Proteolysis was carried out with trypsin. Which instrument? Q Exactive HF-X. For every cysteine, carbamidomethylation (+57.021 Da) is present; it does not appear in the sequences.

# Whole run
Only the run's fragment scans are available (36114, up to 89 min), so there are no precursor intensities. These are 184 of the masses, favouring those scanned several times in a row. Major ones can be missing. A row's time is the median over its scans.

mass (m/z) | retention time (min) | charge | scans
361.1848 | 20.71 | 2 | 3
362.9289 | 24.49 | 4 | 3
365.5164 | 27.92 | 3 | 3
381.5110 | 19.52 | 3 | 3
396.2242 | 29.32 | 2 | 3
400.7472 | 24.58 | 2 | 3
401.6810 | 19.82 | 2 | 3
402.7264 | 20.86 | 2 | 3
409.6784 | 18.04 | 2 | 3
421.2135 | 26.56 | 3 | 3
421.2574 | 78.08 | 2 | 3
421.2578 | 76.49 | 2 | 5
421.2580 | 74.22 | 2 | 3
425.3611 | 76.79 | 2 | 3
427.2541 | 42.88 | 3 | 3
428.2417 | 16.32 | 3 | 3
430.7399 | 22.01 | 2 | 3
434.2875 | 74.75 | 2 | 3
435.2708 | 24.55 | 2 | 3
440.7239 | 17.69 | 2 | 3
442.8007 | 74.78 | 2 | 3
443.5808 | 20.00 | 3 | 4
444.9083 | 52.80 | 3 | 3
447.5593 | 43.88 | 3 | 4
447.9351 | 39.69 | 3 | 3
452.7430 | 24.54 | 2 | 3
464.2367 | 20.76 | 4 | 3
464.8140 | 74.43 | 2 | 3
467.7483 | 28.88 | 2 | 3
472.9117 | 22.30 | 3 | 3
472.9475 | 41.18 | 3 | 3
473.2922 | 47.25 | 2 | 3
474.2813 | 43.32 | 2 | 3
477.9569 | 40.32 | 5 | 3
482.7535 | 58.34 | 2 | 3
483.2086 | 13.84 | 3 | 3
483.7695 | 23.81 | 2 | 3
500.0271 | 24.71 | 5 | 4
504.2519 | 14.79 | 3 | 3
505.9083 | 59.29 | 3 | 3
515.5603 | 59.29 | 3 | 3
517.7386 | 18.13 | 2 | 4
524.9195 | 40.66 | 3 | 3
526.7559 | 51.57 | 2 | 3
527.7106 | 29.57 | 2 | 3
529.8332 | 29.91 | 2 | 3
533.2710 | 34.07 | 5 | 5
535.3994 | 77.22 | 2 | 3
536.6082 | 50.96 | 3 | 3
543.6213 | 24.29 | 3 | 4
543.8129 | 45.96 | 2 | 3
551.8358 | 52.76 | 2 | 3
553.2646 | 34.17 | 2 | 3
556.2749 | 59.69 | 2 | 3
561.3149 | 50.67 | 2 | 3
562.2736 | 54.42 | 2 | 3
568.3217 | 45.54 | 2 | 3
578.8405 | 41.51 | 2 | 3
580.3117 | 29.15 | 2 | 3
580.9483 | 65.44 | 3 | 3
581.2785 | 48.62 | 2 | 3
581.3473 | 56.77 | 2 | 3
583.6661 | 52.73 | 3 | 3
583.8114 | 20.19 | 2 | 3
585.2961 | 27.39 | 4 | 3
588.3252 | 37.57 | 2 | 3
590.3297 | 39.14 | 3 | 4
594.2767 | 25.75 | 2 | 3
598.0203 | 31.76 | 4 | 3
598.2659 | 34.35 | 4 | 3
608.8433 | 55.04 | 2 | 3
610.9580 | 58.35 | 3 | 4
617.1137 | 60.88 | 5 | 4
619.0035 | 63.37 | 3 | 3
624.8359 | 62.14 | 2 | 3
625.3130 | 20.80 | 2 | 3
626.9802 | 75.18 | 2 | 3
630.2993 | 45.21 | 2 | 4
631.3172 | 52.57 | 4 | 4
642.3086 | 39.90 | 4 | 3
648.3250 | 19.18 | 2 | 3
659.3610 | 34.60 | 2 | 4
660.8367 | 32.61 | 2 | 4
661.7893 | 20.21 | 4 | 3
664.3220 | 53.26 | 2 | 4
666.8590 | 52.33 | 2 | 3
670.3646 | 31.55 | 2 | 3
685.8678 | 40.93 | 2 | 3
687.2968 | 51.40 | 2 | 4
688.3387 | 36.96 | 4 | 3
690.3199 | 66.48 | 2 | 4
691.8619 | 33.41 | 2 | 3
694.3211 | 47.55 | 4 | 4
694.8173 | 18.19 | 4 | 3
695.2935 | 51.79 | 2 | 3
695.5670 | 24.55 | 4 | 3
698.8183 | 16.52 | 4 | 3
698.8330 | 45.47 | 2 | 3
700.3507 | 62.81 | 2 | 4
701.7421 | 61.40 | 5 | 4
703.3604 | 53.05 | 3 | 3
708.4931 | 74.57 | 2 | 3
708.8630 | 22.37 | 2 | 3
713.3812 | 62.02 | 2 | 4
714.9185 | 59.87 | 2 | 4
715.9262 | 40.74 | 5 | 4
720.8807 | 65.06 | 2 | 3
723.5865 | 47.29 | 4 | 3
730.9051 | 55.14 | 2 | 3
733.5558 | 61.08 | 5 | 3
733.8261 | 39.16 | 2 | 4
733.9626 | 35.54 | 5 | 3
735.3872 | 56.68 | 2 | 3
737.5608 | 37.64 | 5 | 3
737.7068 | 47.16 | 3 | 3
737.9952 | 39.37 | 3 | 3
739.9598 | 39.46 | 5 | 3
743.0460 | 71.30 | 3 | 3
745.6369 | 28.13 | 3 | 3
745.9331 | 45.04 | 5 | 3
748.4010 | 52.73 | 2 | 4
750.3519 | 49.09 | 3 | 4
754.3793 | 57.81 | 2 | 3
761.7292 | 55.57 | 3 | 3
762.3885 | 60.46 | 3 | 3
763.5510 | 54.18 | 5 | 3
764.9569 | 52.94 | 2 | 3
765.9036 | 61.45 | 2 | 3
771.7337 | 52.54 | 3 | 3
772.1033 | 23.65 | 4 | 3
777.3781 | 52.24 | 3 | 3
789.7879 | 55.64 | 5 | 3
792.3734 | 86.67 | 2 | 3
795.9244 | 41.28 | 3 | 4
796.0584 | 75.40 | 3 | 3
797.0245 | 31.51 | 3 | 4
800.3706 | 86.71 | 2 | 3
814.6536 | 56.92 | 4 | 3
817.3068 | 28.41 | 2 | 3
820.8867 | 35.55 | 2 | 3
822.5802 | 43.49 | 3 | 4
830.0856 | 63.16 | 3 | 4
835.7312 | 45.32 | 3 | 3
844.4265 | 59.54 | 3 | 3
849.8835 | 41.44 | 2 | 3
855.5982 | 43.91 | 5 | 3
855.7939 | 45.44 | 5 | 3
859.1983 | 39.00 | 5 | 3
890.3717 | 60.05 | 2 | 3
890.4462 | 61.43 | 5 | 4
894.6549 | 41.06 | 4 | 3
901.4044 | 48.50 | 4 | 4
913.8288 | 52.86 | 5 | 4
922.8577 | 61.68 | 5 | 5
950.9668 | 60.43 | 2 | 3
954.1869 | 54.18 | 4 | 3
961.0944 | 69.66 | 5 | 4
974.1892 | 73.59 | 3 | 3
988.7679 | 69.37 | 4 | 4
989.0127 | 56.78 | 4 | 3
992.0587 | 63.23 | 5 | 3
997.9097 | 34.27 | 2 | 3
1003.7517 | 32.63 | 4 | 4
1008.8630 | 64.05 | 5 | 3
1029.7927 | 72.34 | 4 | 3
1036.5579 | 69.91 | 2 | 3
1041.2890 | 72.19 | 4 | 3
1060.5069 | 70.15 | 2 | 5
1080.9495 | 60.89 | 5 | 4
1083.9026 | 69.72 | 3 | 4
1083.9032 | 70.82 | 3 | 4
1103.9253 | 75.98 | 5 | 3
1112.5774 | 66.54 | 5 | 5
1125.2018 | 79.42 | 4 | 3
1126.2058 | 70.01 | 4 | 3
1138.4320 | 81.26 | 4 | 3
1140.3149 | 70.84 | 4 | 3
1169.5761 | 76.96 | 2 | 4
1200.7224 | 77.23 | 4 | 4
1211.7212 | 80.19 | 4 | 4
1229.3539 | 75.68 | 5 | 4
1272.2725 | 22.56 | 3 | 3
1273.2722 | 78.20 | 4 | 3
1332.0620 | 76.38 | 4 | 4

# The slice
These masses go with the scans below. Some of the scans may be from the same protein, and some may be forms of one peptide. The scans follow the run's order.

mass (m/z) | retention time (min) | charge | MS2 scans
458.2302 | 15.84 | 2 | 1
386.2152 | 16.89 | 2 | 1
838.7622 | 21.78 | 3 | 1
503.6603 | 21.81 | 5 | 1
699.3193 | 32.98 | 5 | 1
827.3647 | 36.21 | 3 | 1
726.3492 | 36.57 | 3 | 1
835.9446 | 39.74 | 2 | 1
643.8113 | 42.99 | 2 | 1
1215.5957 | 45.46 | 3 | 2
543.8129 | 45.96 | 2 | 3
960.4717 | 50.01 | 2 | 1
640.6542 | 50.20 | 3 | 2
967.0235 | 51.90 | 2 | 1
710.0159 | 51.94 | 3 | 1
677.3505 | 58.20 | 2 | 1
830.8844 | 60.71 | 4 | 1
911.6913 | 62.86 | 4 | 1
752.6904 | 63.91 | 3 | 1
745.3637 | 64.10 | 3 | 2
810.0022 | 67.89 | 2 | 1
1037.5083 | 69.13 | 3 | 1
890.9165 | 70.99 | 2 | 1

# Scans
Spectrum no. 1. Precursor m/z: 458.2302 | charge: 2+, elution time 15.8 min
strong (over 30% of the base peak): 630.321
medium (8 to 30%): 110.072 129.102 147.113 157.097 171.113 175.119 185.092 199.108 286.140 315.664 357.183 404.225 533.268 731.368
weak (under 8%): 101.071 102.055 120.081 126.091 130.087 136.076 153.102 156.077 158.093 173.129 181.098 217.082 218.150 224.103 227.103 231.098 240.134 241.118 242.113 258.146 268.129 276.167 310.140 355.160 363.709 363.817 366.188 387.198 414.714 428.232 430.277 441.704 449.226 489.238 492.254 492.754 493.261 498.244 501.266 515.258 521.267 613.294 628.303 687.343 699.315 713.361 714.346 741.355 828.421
Rank 1: SPTPEQTR
Estimated probability: 99%
Could also be: -
Peaks accounted for:
m/z 175.119: y1
m/z 276.167: y2
m/z 404.225: y3
m/z 533.268: y4
m/z 630.321: y5
m/z 315.664: y5(2+)
m/z 731.368: y6
m/z 366.188: y6(2+)
m/z 828.421: y7
m/z 414.714: y7(2+)
m/z 185.092: b2
m/z 286.140: b3
m/z 158.093: y1-17
m/z 387.198: y3-17
m/z 515.258: y4-18
m/z 613.294: y5-17
m/z 713.361: y6-18
m/z 714.346: y6-17
m/z 357.183: y6-18(2+)
m/z 268.129: b3-18
m/z 157.097: a2
m/z 258.146: a3
m/z 449.226: precursor-18(2+)
m/z 171.113: int(PT-28)
m/z 181.098: int(PT-18)
m/z 199.108: int(PT)
m/z 227.103: int(PE)
m/z 355.160: int(PEQ)
m/z 101.071: immonium Q
m/z 102.055: immonium E

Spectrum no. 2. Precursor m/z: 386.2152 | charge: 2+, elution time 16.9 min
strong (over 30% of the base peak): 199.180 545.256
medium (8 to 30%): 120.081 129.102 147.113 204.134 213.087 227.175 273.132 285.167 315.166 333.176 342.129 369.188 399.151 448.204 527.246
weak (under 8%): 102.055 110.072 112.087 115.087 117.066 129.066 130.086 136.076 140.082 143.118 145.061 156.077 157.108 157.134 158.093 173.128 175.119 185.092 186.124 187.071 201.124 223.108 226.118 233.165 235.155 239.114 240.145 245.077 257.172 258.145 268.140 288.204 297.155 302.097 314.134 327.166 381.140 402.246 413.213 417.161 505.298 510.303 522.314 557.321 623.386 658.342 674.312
Rank 1: ILPDEGK
Estimated probability: 99%
Could also be: -
Peaks accounted for:
m/z 147.113: y1
m/z 204.134: y2
m/z 333.176: y3
m/z 448.204: y4
m/z 545.256: y5
m/z 273.132: y5(2+)
m/z 658.342: y6
m/z 227.175: b2
m/z 129.102: y1-18
m/z 130.086: y1-17
m/z 186.124: y2-18
m/z 315.166: y3-18
m/z 527.246: y5-18
m/z 199.180: a2
m/z 185.092: int(PD-28)
m/z 187.071: int(EG)
m/z 213.087: int(PD)
m/z 245.077: int(DE)
m/z 302.097: int(DEG)
m/z 342.129: int(PDE)
m/z 399.151: int(PDEG)
m/z 102.055: immonium E

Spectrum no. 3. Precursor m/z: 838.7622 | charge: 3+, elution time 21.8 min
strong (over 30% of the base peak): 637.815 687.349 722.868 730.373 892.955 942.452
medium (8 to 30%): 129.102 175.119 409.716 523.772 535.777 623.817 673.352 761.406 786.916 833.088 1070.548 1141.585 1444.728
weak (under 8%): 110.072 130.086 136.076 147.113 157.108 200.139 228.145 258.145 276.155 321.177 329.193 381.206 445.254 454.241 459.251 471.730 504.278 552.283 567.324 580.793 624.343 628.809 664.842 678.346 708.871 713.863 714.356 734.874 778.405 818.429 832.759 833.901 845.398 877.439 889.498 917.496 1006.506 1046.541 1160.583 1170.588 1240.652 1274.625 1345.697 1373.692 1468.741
Rank 1: RAPELGHGVEGGNVAKPDPEVTER
Estimated probability: 99%
Could also be: -
Peaks accounted for:
m/z 175.119: y1
m/z 504.278: y4
m/z 730.373: y6
m/z 845.398: y7
m/z 942.452: y8
m/z 471.730: y8(2+)
m/z 1070.548: y9
m/z 535.777: y9(2+)
m/z 1141.585: y10
m/z 1240.652: y11
m/z 1468.741: y14
m/z 734.874: y14(2+)
m/z 877.439: y17(2+)
m/z 228.145: b2
m/z 454.241: b4
m/z 567.324: b5
m/z 624.343: b6
m/z 761.406: b7
m/z 381.206: b7(2+)
m/z 818.429: b8
m/z 409.716: b8(2+)
m/z 917.496: b9
m/z 459.251: b9(2+)
m/z 1046.541: b10
m/z 523.772: b10(2+)
m/z 552.283: b11(2+)
m/z 1160.583: b12
m/z 580.793: b12(2+)
m/z 1274.625: b13
m/z 637.815: b13(2+)
m/z 1373.692: b14
m/z 687.349: b14(2+)
m/z 1444.728: b15
m/z 722.868: b15(2+)
m/z 786.916: b16(2+)
m/z 892.955: b18(2+)
m/z 1170.588: b23(2+)
m/z 157.108: y1-18
m/z 628.809: b13-18(2+)
m/z 678.346: b14-18(2+)
m/z 713.863: b15-18(2+)
m/z 714.356: b15-17(2+)
m/z 778.405: b16-17(2+)
m/z 889.498: a9
m/z 1345.697: a14
m/z 832.759: precursor-18(3+)
m/z 833.088: precursor-17(3+)
m/z 200.139: int(AK)
m/z 110.072: immonium H

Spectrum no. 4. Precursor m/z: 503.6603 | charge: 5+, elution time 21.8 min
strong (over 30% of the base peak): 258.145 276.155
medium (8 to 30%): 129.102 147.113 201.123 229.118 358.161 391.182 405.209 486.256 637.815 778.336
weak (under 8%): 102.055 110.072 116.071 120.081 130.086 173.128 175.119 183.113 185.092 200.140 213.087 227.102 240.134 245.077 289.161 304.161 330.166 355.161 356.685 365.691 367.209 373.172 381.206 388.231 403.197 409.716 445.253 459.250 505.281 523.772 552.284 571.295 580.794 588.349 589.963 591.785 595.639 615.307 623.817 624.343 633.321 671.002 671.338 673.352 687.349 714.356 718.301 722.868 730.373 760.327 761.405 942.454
The same neutral mass as scan 3, at another charge and at about the same time. Recurring here: that scan's b11(2+), b12(2+), b13(2+), b14(2+), b15(2+), y1, y6 and y8.
Rank 1: RAPELGHGVEGGNVAKPDPEVTER
Estimated probability: 99%
Could also be: -
Peaks accounted for:
m/z 175.119: y1
m/z 304.161: y2
m/z 405.209: y3
m/z 633.321: y5
m/z 730.373: y6
m/z 365.691: y6(2+)
m/z 942.454: y8
m/z 571.295: y10(2+)
m/z 624.343: b6
m/z 761.405: b7
m/z 381.206: b7(2+)
m/z 409.716: b8(2+)
m/z 459.250: b9(2+)
m/z 523.772: b10(2+)
m/z 552.284: b11(2+)
m/z 580.794: b12(2+)
m/z 637.815: b13(2+)
m/z 687.349: b14(2+)
m/z 722.868: b15(2+)
m/z 595.639: b18(3+)
m/z 671.002: b20(3+)
m/z 615.307: y5-18
m/z 356.685: y6-18(2+)
m/z 714.356: b15-17(2+)
m/z 330.166: int(EVT)
m/z 102.055: immonium E
m/z 110.072: immonium H
m/z 671.338: b20(3+)+i

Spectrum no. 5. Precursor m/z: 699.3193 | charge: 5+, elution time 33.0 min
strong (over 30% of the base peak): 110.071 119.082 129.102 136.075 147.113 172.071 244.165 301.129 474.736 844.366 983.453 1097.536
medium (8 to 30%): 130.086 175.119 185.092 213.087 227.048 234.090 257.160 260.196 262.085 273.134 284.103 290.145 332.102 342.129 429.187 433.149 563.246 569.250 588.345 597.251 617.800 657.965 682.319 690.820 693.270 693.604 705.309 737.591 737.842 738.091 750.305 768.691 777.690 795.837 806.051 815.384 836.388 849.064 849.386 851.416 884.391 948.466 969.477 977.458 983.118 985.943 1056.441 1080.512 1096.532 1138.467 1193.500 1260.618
Rank 1: TCGNIPDLDHGDVKPSVPPYHHGDSVEFSCR
Estimated probability: 90%
Could also be: -
Peaks accounted for:
m/z 175.119: y1
m/z 569.250: y4
m/z 884.391: y7
m/z 1056.441: y9
m/z 1193.500: y10
m/z 597.251: y10(2+)
m/z 795.837: y13(2+)
m/z 844.366: y14(2+)
m/z 563.246: y14(3+)
m/z 985.943: y17(2+)
m/z 836.388: y22(3+)
m/z 983.118: y26(3+)
m/z 262.085: b2
m/z 433.149: b4
m/z 234.090: a2
m/z 332.102: int(CGN)
m/z 110.071: immonium H
m/z 136.075: immonium Y
m/z 983.453: y26(3+)+i

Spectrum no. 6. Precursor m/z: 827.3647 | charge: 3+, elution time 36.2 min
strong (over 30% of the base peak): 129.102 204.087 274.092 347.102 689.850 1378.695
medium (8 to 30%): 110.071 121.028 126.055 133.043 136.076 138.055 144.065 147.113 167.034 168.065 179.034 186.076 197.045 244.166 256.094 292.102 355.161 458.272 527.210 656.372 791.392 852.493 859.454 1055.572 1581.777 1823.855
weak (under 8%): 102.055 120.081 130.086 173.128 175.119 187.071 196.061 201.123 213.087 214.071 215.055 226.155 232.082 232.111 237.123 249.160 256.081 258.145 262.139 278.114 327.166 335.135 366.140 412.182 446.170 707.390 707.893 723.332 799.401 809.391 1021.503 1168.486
Rank 1: GECVPGEQDPVPTPVSR, carrying O-linked sugar of composition HexNAc1Hex1NeuAc1 (+656.228 Da) at an undetermined site
Estimated probability: 90%
Could also be: -
Peaks accounted for:
m/z 175.119: y1
m/z 458.272: y4
m/z 656.372: y6
m/z 852.493: y8
m/z 1378.695: y13
m/z 689.850: y13(2+)
m/z 187.071: b2
m/z 347.102: b3
m/z 446.170: b4
m/z 1168.486: b11
m/z 138.055: oxonium HexNAc fragment
m/z 144.065: oxonium HexNAc fragment
m/z 168.065: oxonium HexNAc-2H2O
m/z 186.076: oxonium HexNAc-H2O
m/z 204.087: oxonium HexNAc
m/z 274.092: oxonium NeuAc-H2O
m/z 292.102: oxonium NeuAc
m/z 366.140: oxonium HexHexNAc
m/z 1823.855: Y0
m/z 213.087: int(DP)
m/z 412.182: int(PGEQ)
m/z 527.210: int(PGEQD)
m/z 102.055: immonium E
m/z 133.043: immonium C(cam)

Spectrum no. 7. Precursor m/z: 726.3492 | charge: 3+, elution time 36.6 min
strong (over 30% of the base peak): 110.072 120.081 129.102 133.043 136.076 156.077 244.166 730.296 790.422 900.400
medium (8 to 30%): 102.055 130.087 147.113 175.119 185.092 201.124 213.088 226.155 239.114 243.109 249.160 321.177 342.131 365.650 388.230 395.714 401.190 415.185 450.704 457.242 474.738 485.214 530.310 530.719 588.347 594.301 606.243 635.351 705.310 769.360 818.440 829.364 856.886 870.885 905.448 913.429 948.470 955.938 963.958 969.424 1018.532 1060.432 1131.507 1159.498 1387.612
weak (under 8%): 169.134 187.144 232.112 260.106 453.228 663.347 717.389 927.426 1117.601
Rank 1: SCRPNDVACVLDPVHTISH
Estimated probability: 99%
Could also be: -
Peaks accounted for:
m/z 156.077: y1
m/z 243.109: y2
m/z 457.242: y4
m/z 594.301: y5
m/z 790.422: y7
m/z 395.714: y7(2+)
m/z 905.448: y8
m/z 453.228: y8(2+)
m/z 1018.532: y9
m/z 1117.601: y10
m/z 730.296: b6
m/z 365.650: b6(2+)
m/z 829.364: b7
m/z 415.185: b7(2+)
m/z 900.400: b8
m/z 450.704: b8(2+)
m/z 1060.432: b9
m/z 530.719: b9(2+)
m/z 1159.498: b10
m/z 1387.612: b12
m/z 1131.507: a10
m/z 635.351: int(PVHTIS)
m/z 110.072: immonium H
m/z 133.043: immonium C(cam)

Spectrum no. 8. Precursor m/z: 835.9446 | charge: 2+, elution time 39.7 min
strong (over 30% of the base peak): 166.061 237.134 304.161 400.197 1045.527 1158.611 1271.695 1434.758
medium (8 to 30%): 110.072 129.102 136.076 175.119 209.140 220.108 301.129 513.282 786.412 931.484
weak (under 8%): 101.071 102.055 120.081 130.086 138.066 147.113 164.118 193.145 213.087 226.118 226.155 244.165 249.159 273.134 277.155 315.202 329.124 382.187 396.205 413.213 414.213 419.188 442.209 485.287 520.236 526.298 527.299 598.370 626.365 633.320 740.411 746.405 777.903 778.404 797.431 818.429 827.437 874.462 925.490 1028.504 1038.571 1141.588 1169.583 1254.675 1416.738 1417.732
Rank 1: VHYILNGQILTDER
Estimated probability: 99%
Could also be: -
Peaks accounted for:
m/z 175.119: y1
m/z 304.161: y2
m/z 419.188: y3
m/z 520.236: y4
m/z 633.320: y5
m/z 746.405: y6
m/z 874.462: y7
m/z 931.484: y8
m/z 1045.527: y9
m/z 1158.611: y10
m/z 1271.695: y11
m/z 1434.758: y12
m/z 786.412: y13(2+)
m/z 237.134: b2
m/z 400.197: b3
m/z 513.282: b4
m/z 626.365: b5
m/z 740.411: b6
m/z 797.431: b7
m/z 925.490: b8
m/z 1038.571: b9
m/z 1028.504: y9-17
m/z 1141.588: y10-17
m/z 1254.675: y11-17
m/z 1416.738: y12-18
m/z 1417.732: y12-17
m/z 777.903: y13-17(2+)
m/z 382.187: b3-18
m/z 209.140: a2
m/z 485.287: a4
m/z 598.370: a5
m/z 827.437: precursor-17(2+)
m/z 249.159: int(YI-28)
m/z 273.134: int(HY-28)
m/z 277.155: int(YI)
m/z 301.129: int(HY)
m/z 413.213: int(LNGQ)
m/z 414.213: int(HYI)
m/z 527.299: int(HYIL)
m/z 101.071: immonium Q
m/z 102.055: immonium E
m/z 110.072: immonium H
m/z 136.076: immonium Y
m/z 778.404: y13-17(2+)+i

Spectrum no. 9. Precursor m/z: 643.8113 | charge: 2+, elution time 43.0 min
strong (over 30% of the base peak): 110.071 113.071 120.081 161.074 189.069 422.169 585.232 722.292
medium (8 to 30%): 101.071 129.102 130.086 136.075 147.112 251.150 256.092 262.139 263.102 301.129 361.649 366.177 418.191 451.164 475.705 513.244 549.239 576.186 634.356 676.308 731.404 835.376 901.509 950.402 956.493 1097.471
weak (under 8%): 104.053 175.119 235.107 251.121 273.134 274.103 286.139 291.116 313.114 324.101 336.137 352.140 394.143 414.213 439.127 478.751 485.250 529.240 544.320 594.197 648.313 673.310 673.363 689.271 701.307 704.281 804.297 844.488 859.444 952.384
Rank 1: DSQPWEQALGR
Estimated probability: 90%
Could also be: -
Peaks accounted for:
m/z 175.119: y1
m/z 544.320: y5
m/z 673.363: y6
m/z 859.444: y7
m/z 956.493: y8
m/z 478.751: y8(2+)
m/z 313.114: b3-18
m/z 101.071: immonium Q
Another precursor seems to contribute: DTGLGLSPTASLR (2+, m/z 644.35): b3 274.103, y7 731.404, y8 844.488, y9 901.509

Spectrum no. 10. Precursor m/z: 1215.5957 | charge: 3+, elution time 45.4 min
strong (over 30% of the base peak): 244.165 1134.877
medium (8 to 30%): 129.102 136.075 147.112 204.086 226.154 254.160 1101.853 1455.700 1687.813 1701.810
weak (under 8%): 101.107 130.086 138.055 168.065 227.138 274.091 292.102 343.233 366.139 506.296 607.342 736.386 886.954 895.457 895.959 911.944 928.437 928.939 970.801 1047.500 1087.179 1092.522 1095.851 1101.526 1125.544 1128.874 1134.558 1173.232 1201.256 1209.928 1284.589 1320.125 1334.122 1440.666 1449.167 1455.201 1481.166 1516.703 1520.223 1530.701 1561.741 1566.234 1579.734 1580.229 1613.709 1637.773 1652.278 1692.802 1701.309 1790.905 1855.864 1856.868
Rank 1: LEMDQAEETQVGRFLELHM[Oxidation]YMTSALSKNDIK as its M+1 isotope
Estimated probability: 20%
Could also be: GEMGPVGPAGNP[Oxidation]GAKGERGSSGLDGKPGYPGEPGLN[Ammonia-loss]GPK (5%); GEMGPVGPAGNPGAKGERGSSGLDGKPGYP[Oxidation]GEPGLN[Ammonia-loss]GPK (5%); GEMGPVGPAGNPGAKGERGSSGLDGKPGYPGEP[Oxidation]GLN[Ammonia-loss]GPK (5%)
Peaks accounted for (top candidate):
m/z 147.112: y1
m/z 1701.309: y29(2+)
m/z 1284.589: b21(2+)
m/z 1692.802: b29(2+)
m/z 129.102: y1-18
m/z 130.086: y1-17
m/z 1637.773: y14-17
m/z 101.107: immonium K
m/z 136.075: immonium Y
m/z 1701.810: y29(2+)+i

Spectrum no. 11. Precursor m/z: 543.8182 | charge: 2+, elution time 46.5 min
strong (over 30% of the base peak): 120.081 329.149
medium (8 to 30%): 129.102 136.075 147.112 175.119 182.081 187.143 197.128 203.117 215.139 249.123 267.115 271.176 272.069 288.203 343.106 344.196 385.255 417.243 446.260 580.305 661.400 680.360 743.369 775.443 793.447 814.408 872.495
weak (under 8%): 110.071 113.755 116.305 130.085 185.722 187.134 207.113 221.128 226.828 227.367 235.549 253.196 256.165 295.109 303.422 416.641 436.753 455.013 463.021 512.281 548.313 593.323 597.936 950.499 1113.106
Rank 1: TIPNLYPLR
Estimated probability: 99%
Could also be: -
Peaks accounted for:
m/z 175.119: y1
m/z 288.203: y2
m/z 385.255: y3
m/z 548.313: y4
m/z 661.400: y5
m/z 775.443: y6
m/z 872.495: y7
m/z 436.753: y7(2+)
m/z 215.139: b2
m/z 271.176: y2-17
m/z 197.128: b2-18
m/z 187.143: a2
m/z 136.075: immonium Y

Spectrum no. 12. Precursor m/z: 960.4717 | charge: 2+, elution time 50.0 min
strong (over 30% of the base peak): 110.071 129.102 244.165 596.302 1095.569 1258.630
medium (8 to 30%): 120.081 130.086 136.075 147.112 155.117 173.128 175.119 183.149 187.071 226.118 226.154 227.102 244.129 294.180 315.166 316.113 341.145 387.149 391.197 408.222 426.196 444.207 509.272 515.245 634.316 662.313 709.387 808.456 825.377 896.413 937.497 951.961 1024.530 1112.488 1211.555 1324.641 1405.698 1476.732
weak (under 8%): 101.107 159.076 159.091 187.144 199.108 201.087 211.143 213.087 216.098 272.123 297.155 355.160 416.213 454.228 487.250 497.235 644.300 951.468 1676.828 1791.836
Rank 1: KDAEAFYASEVLSTNFK
Estimated probability: 99%
Could also be: -
Peaks accounted for:
m/z 147.112: y1
m/z 294.180: y2
m/z 408.222: y3
m/z 509.272: y4
m/z 596.302: y5
m/z 709.387: y6
m/z 808.456: y7
m/z 937.497: y8
m/z 1024.530: y9
m/z 1095.569: y10
m/z 1258.630: y11
m/z 1405.698: y12
m/z 1476.732: y13
m/z 1676.828: y15
m/z 1791.836: y16
m/z 244.129: b2
m/z 315.166: b3
m/z 444.207: b4
m/z 515.245: b5
m/z 662.313: b6
m/z 825.377: b7
m/z 896.413: b8
m/z 1112.488: b10
m/z 1211.555: b11
m/z 1324.641: b12
m/z 129.102: y1-18
m/z 130.086: y1-17
m/z 391.197: y3-17
m/z 226.118: b2-18
m/z 227.102: b2-17
m/z 297.155: b3-18
m/z 426.196: b4-18
m/z 497.235: b5-18
m/z 644.300: b6-18
m/z 101.107: a1
m/z 416.213: a4
m/z 487.250: a5
m/z 634.316: a6
m/z 951.468: precursor-18(2+)
m/z 951.961: precursor-17(2+)
m/z 159.076: int(AS)
m/z 187.071: int(DA)
m/z 201.087: int(AE)
m/z 216.098: int(TN)
m/z 272.123: int(AEA)
m/z 316.113: int(DAE)
m/z 387.149: int(DAEA)
m/z 120.081: immonium F
m/z 136.075: immonium Y

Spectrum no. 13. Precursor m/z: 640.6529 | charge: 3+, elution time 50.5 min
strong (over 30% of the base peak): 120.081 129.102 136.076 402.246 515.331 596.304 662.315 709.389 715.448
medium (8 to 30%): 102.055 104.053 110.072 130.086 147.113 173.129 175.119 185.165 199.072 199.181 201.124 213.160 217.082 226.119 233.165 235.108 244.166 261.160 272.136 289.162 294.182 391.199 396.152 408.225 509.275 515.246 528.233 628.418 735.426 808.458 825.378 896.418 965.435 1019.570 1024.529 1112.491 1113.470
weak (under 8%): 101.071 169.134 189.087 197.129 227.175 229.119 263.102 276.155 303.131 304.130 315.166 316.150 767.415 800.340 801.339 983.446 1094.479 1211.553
Same neutral mass as scan 12, in a different charge state and at about the same time. The peaks in common include that scan's y1, y2, y3, y4, y5, y6, y7 and y9.
Rank 1: KDAEAFYASEVLSTNFK
Estimated probability: 99%
Could also be: -
Peaks accounted for:
m/z 147.113: y1
m/z 294.182: y2
m/z 408.225: y3
m/z 509.275: y4
m/z 596.304: y5
m/z 709.389: y6
m/z 808.458: y7
m/z 1024.529: y9
m/z 315.166: b3
m/z 515.246: b5
m/z 662.315: b6
m/z 825.378: b7
m/z 896.418: b8
m/z 983.446: b9
m/z 1112.491: b10
m/z 1211.553: b11
m/z 129.102: y1-18
m/z 130.086: y1-17
m/z 391.199: y3-17
m/z 226.119: b2-18
m/z 965.435: b9-18
m/z 1094.479: b10-18
m/z 173.129: int(LS-28)
m/z 185.165: int(VL-28)
m/z 189.087: int(ST)
m/z 199.072: int(SE-18)
m/z 201.124: int(LS)
m/z 213.160: int(VL)
m/z 217.082: int(SE)
m/z 229.119: int(EV)
m/z 235.108: int(YA)
m/z 303.131: int(STN)
m/z 316.150: int(SEV)
m/z 102.055: immonium E
m/z 120.081: immonium F
m/z 136.076: immonium Y

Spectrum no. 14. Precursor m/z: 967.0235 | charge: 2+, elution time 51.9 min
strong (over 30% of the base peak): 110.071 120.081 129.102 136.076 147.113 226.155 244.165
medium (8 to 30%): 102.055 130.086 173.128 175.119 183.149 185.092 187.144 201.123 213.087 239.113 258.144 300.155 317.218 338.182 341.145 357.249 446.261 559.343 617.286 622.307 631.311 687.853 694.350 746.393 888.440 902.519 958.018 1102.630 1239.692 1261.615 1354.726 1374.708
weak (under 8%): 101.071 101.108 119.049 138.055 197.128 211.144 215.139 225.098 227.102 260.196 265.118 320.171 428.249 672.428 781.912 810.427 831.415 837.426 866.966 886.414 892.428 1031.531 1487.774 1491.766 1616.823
Rank 1: LSLGAHDHTVTEILEGLK
Estimated probability: 99%
Could also be: -
Peaks accounted for:
m/z 147.113: y1
m/z 260.196: y2
m/z 317.218: y3
m/z 446.261: y4
m/z 559.343: y5
m/z 672.428: y6
m/z 902.519: y8
m/z 1102.630: y10
m/z 1239.692: y11
m/z 1354.726: y12
m/z 1491.766: y13
m/z 746.393: y13(2+)
m/z 781.912: y14(2+)
m/z 810.427: y15(2+)
m/z 866.966: y16(2+)
m/z 201.123: b2
m/z 694.350: b7
m/z 831.415: b8
m/z 1031.531: b10
m/z 1261.615: b12
m/z 631.311: b12(2+)
m/z 1374.708: b13
m/z 687.853: b13(2+)
m/z 1487.774: b14
m/z 1616.823: b15
m/z 837.426: b16(2+)
m/z 129.102: y1-18
m/z 130.086: y1-17
m/z 428.249: y4-18
m/z 622.307: b12-18(2+)
m/z 173.128: a2
m/z 958.018: precursor-18(2+)
m/z 239.113: int(HT)
m/z 258.144: int(SLG)
m/z 300.155: int(LEG)
m/z 320.171: int(HTV-18)
m/z 338.182: int(HTV)
m/z 101.108: immonium K
m/z 102.055: immonium E
m/z 110.071: immonium H

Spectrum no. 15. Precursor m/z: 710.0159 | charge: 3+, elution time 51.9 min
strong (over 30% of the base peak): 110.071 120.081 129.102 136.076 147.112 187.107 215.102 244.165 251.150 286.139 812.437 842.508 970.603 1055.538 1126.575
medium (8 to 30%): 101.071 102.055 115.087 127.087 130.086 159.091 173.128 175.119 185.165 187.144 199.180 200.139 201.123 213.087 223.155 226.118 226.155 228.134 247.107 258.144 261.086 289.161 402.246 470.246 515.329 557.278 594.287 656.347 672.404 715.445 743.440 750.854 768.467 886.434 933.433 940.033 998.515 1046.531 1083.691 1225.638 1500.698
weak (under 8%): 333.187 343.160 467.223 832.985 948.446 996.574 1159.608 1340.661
Rank 1: DVAAGTLCDVAGWGVVSHTGR
Estimated probability: 99%
Could also be: -
Peaks accounted for:
m/z 175.119: y1
m/z 333.187: y3
m/z 470.246: y4
m/z 557.278: y5
m/z 656.347: y6
m/z 812.437: y8
m/z 998.515: y9
m/z 1055.538: y10
m/z 1126.575: y11
m/z 1225.638: y12
m/z 1340.661: y13
m/z 1500.698: y14
m/z 750.854: y14(2+)
m/z 886.434: y17(2+)
m/z 215.102: b2
m/z 286.139: b3
m/z 187.107: a2
m/z 258.144: a3
m/z 228.134: int(VAG)
m/z 343.160: int(DVAG)
m/z 110.071: immonium H
m/z 159.091: immonium W

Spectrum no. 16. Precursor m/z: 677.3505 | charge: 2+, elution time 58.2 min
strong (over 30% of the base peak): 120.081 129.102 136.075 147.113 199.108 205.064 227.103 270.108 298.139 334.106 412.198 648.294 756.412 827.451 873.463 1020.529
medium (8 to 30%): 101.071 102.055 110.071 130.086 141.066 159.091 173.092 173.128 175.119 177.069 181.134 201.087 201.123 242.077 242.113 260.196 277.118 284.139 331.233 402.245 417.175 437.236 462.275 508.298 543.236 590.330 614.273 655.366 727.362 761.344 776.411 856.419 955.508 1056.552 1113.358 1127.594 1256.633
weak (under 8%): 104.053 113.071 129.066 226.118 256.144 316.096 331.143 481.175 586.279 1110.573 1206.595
Rank 1: PEATQATFPVHR
Estimated probability: 99%
Could also be: -
Peaks accounted for:
m/z 175.119: y1
m/z 508.298: y4
m/z 655.366: y5
m/z 756.412: y6
m/z 827.451: y7
m/z 955.508: y8
m/z 1056.552: y9
m/z 1127.594: y10
m/z 1256.633: y11
m/z 227.103: b2
m/z 298.139: b3
m/z 1110.573: y10-17
m/z 199.108: a2
m/z 101.071: immonium Q
m/z 102.055: immonium E
m/z 110.071: immonium H
m/z 120.081: immonium F

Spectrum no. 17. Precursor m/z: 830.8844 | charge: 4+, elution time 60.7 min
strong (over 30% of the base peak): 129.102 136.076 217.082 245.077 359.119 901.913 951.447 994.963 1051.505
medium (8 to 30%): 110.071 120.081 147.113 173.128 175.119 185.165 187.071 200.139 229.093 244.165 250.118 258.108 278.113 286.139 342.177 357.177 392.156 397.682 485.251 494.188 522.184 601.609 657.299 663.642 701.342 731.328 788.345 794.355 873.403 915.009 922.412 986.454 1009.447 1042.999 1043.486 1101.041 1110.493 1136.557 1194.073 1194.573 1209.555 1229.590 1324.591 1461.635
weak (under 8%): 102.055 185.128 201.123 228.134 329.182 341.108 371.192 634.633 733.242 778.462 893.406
Rank 1: DENYNNLADAVISVGGINHDVTSGAHGDYFR
Estimated probability: 99%
Could also be: -
Peaks accounted for:
m/z 175.119: y1
m/z 485.251: y3
m/z 657.299: y5
m/z 794.355: y6
m/z 397.682: y6(2+)
m/z 922.412: y8
m/z 1009.447: y9
m/z 1110.493: y10
m/z 1209.555: y11
m/z 1324.591: y12
m/z 731.328: y13(2+)
m/z 788.345: y14(2+)
m/z 873.403: y16(2+)
m/z 901.913: y17(2+)
m/z 601.609: y17(3+)
m/z 951.447: y18(2+)
m/z 634.633: y18(3+)
m/z 994.963: y19(2+)
m/z 663.642: y19(3+)
m/z 1051.505: y20(2+)
m/z 701.342: y20(3+)
m/z 1101.041: y21(2+)
m/z 1136.557: y22(2+)
m/z 1194.073: y23(2+)
m/z 1229.590: y24(2+)
m/z 245.077: b2
m/z 359.119: b3
m/z 522.184: b4
m/z 893.406: y17-17(2+)
m/z 986.454: y19-17(2+)
m/z 1042.999: y20-17(2+)
m/z 341.108: b3-18
m/z 733.242: b6-17
m/z 217.082: a2
m/z 494.188: a4
m/z 173.128: int(IS-28)
m/z 185.128: int(LA)
m/z 187.071: int(AD)
m/z 200.139: int(NL-28)
m/z 201.123: int(IS)
m/z 228.134: int(NL)
m/z 229.093: int(NN)
m/z 250.118: int(NY-28)
m/z 258.108: int(ADA)
m/z 278.113: int(NY)
m/z 286.139: int(DAV)
m/z 342.177: int(NNL)
m/z 357.177: int(ADAV)
m/z 371.192: int(LADA)
m/z 392.156: int(NYN)
m/z 102.055: immonium E
m/z 110.071: immonium H
m/z 120.081: immonium F
m/z 136.076: immonium Y
m/z 1194.573: y23(2+)+i

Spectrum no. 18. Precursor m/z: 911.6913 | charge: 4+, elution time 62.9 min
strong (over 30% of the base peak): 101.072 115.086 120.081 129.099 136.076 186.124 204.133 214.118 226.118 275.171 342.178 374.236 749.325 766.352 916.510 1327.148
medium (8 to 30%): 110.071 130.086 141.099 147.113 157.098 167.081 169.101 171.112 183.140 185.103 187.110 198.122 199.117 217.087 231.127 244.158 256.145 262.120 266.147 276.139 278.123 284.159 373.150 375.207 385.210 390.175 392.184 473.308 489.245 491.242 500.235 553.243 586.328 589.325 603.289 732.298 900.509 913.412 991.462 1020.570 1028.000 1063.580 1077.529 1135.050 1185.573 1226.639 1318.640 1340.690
Rank 1: NVQFNYPQPSVTDVTQNSFHNYFGGSEIVVAGK
Estimated probability: 99%
Could also be: -
Peaks accounted for:
m/z 147.113: y1
m/z 204.133: y2
m/z 275.171: y3
m/z 374.236: y4
m/z 473.308: y5
m/z 916.510: y10
m/z 1063.580: y11
m/z 1226.639: y12
m/z 1340.690: y13
m/z 1028.000: y19(2+)
m/z 1077.529: y20(2+)
m/z 1135.050: y21(2+)
m/z 1185.573: y22(2+)
m/z 1327.148: y25(2+)
m/z 214.118: b2
m/z 342.178: b3
m/z 489.245: b4
m/z 603.289: b5
m/z 766.352: b6
m/z 991.462: b8
m/z 130.086: y1-17
m/z 187.110: y2-17
m/z 1318.640: y25-17(2+)
m/z 749.325: b6-17
m/z 186.124: a2
m/z 171.112: int(VA)
m/z 198.122: int(PQ-28)
m/z 226.118: int(PQ)
m/z 262.120: int(FN)
m/z 284.159: int(PSV)
m/z 385.210: int(PSVT)
m/z 390.175: int(QFN)
m/z 500.235: int(PSVTD)
m/z 553.243: int(QFNY)
m/z 101.072: immonium Q
m/z 110.071: immonium H
m/z 120.081: immonium F
m/z 136.076: immonium Y

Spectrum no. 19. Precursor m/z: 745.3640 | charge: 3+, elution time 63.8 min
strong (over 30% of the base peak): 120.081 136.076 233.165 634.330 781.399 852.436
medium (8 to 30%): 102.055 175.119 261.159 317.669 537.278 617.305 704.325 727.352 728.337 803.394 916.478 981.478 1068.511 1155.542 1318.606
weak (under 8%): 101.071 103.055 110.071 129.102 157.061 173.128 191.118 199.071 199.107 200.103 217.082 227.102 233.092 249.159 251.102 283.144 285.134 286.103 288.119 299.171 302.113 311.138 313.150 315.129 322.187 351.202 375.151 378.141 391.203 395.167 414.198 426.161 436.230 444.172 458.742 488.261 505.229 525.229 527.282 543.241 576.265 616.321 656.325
Rank 1: FIEDAQVLYSSEAFPTNFR
Estimated probability: 99%
Could also be: -
Peaks accounted for:
m/z 175.119: y1
m/z 322.187: y2
m/z 436.230: y3
m/z 537.278: y4
m/z 634.330: y5
m/z 317.669: y5(2+)
m/z 781.399: y6
m/z 391.203: y6(2+)
m/z 852.436: y7
m/z 981.478: y8
m/z 1068.511: y9
m/z 1155.542: y10
m/z 1318.606: y11
m/z 261.159: b2
m/z 505.229: b4
m/z 576.265: b5
m/z 704.325: b6
m/z 803.394: b7
m/z 916.478: b8
m/z 616.321: y5-18
m/z 617.305: y5-17
m/z 233.165: a2
m/z 199.071: int(SE-18)
m/z 199.107: int(PT)
m/z 200.103: int(AQ)
m/z 217.082: int(SE)
m/z 233.092: int(YS-18)
m/z 251.102: int(YS)
m/z 288.119: int(SEA)
m/z 299.171: int(AQV)
m/z 313.150: int(PTN)
m/z 315.129: int(DAQ)
m/z 375.151: int(SSEA)
m/z 414.198: int(DAQV)
m/z 444.172: int(EDAQ)
m/z 101.071: immonium Q
m/z 102.055: immonium E
m/z 120.081: immonium F
m/z 136.076: immonium Y

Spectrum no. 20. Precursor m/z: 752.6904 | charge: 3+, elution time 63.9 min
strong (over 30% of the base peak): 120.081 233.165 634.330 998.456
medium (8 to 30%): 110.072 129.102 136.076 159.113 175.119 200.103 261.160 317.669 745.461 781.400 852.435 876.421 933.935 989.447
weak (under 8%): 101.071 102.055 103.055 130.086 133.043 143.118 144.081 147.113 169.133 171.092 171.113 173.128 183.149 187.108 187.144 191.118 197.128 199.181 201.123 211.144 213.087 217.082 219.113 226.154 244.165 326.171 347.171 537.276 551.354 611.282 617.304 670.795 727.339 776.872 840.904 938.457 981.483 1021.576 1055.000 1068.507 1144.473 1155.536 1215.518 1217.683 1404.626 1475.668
Rank 1: none found

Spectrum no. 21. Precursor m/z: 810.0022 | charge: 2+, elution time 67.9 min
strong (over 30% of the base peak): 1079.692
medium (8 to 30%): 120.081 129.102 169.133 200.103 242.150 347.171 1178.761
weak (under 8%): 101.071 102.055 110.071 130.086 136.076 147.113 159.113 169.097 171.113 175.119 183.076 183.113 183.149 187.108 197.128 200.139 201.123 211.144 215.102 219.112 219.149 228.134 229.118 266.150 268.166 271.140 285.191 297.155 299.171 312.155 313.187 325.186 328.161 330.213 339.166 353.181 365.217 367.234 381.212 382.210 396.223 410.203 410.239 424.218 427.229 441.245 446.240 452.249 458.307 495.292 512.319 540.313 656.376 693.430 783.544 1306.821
Rank 1: LGAAQVPAQLLVAVLR
Estimated probability: 99%
Could also be: -
Peaks accounted for:
m/z 175.119: y1
m/z 458.307: y4
m/z 783.544: y7
m/z 1079.692: y10
m/z 1178.761: y11
m/z 1306.821: y12
m/z 171.113: b2
m/z 242.150: b3
m/z 313.187: b4
m/z 441.245: b5
m/z 540.313: b6
m/z 424.218: b5-17
m/z 285.191: a4
m/z 512.319: a6
m/z 200.103: int(GAA)
m/z 268.166: int(VPA)
m/z 271.140: int(AAQ)
m/z 297.155: int(PAQ)
m/z 299.171: int(AQV)
m/z 325.186: int(QVP)
m/z 328.161: int(GAAQ)
m/z 396.223: int(AQVP)
m/z 410.239: int(PAQL)
m/z 101.071: immonium Q

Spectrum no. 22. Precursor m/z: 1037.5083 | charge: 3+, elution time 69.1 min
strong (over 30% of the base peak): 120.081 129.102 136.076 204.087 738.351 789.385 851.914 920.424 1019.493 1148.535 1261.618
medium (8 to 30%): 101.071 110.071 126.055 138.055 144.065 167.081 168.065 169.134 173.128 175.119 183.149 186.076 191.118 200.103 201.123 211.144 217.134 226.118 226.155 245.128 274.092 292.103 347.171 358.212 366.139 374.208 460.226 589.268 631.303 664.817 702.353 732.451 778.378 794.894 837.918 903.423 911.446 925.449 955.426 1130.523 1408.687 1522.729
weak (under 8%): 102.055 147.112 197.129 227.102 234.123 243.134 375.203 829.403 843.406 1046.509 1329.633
Rank 1: FPLYNLGFGHDVDLNFLEVMSLENNGR
Estimated probability: 99%
Could also be: -
Peaks accounted for:
m/z 175.119: y1
m/z 460.226: y4
m/z 589.268: y5
m/z 702.353: y6
m/z 789.385: y7
m/z 920.424: y8
m/z 1019.493: y9
m/z 1148.535: y10
m/z 1408.687: y12
m/z 1522.729: y13
m/z 245.128: b2
m/z 358.212: b3
m/z 631.303: b11(2+)
m/z 738.351: b13(2+)
m/z 794.894: b14(2+)
m/z 851.914: b15(2+)
m/z 925.449: b16(2+)
m/z 1046.509: b18(2+)
m/z 1130.523: y10-18
m/z 843.406: b15-17(2+)
m/z 217.134: a2
m/z 173.128: int(SL-28)
m/z 183.149: int(PL-28)
m/z 201.123: int(SL)
m/z 211.144: int(PL)
m/z 243.134: int(LE)
m/z 374.208: int(PLY)
m/z 375.203: int(LNF)
m/z 102.055: immonium E
m/z 110.071: immonium H
m/z 120.081: immonium F
m/z 136.076: immonium Y

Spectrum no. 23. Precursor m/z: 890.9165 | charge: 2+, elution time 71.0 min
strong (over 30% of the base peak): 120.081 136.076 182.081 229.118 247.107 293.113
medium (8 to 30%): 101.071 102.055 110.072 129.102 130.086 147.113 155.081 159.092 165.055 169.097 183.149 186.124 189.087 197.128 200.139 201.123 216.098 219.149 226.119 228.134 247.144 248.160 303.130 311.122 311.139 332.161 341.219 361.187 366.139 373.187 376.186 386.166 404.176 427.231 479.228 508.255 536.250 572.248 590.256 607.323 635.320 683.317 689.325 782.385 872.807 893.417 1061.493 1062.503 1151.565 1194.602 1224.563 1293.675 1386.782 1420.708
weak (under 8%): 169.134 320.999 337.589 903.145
Rank 1: TSSQWVFGPAYFVEY
Estimated probability: 99%
Could also be: -
Peaks accounted for:
m/z 182.081: y1
m/z 311.122: y2
m/z 189.087: b2
m/z 404.176: b4
m/z 590.256: b5
m/z 689.325: b6
m/z 893.417: b8
m/z 1061.493: b10
m/z 1224.563: b11
m/z 293.113: y2-18
m/z 386.166: b4-18
m/z 572.248: b5-18
m/z 226.119: int(GPA)
m/z 303.130: int(SSQ)
m/z 332.161: int(PAY)
m/z 373.187: int(FGPA)
m/z 376.186: int(FVE)
m/z 479.228: int(PAYF)
m/z 101.071: immonium Q
m/z 102.055: immonium E
m/z 120.081: immonium F
m/z 136.076: immonium Y
m/z 159.092: immonium W
m/z 1062.503: b10+i

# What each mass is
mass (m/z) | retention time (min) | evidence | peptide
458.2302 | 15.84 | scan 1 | SPTPEQTR
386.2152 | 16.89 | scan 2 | ILPDEGK
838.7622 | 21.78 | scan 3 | RAPELGHGVEGGNVAKPDPEVTER
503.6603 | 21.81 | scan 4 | RAPELGHGVEGGNVAKPDPEVTER
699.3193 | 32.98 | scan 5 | TCGNIPDLDHGDVKPSVPPYHHGDSVEFSCR
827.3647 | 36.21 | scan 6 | GECVPGEQDPVPTPVSR + O-linked sugar of composition HexNAc1Hex1NeuAc1 (+656.228 Da) (site open)
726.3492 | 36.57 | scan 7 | SCRPNDVACVLDPVHTISH
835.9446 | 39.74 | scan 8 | VHYILNGQILTDER
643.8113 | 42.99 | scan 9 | DSQPWEQALGR
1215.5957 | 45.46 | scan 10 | LEMDQAEETQVGRFLELHM[Oxidation]YMTSALSKNDIK as its M+1 isotope (only a guess)
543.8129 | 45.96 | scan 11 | TIPNLYPLR
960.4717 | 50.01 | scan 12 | KDAEAFYASEVLSTNFK
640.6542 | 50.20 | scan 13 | KDAEAFYASEVLSTNFK
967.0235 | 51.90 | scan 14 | LSLGAHDHTVTEILEGLK
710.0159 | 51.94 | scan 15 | DVAAGTLCDVAGWGVVSHTGR
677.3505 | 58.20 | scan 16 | PEATQATFPVHR
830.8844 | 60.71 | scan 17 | DENYNNLADAVISVGGINHDVTSGAHGDYFR
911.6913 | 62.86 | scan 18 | NVQFNYPQPSVTDVTQNSFHNYFGGSEIVVAGK
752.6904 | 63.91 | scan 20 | unknown
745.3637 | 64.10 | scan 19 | FIEDAQVLYSSEAFPTNFR
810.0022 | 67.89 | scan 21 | LGAAQVPAQLLVAVLR
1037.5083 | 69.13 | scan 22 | FPLYNLGFGHDVDLNFLEVMSLENNGR
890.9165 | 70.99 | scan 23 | TSSQWVFGPAYFVEY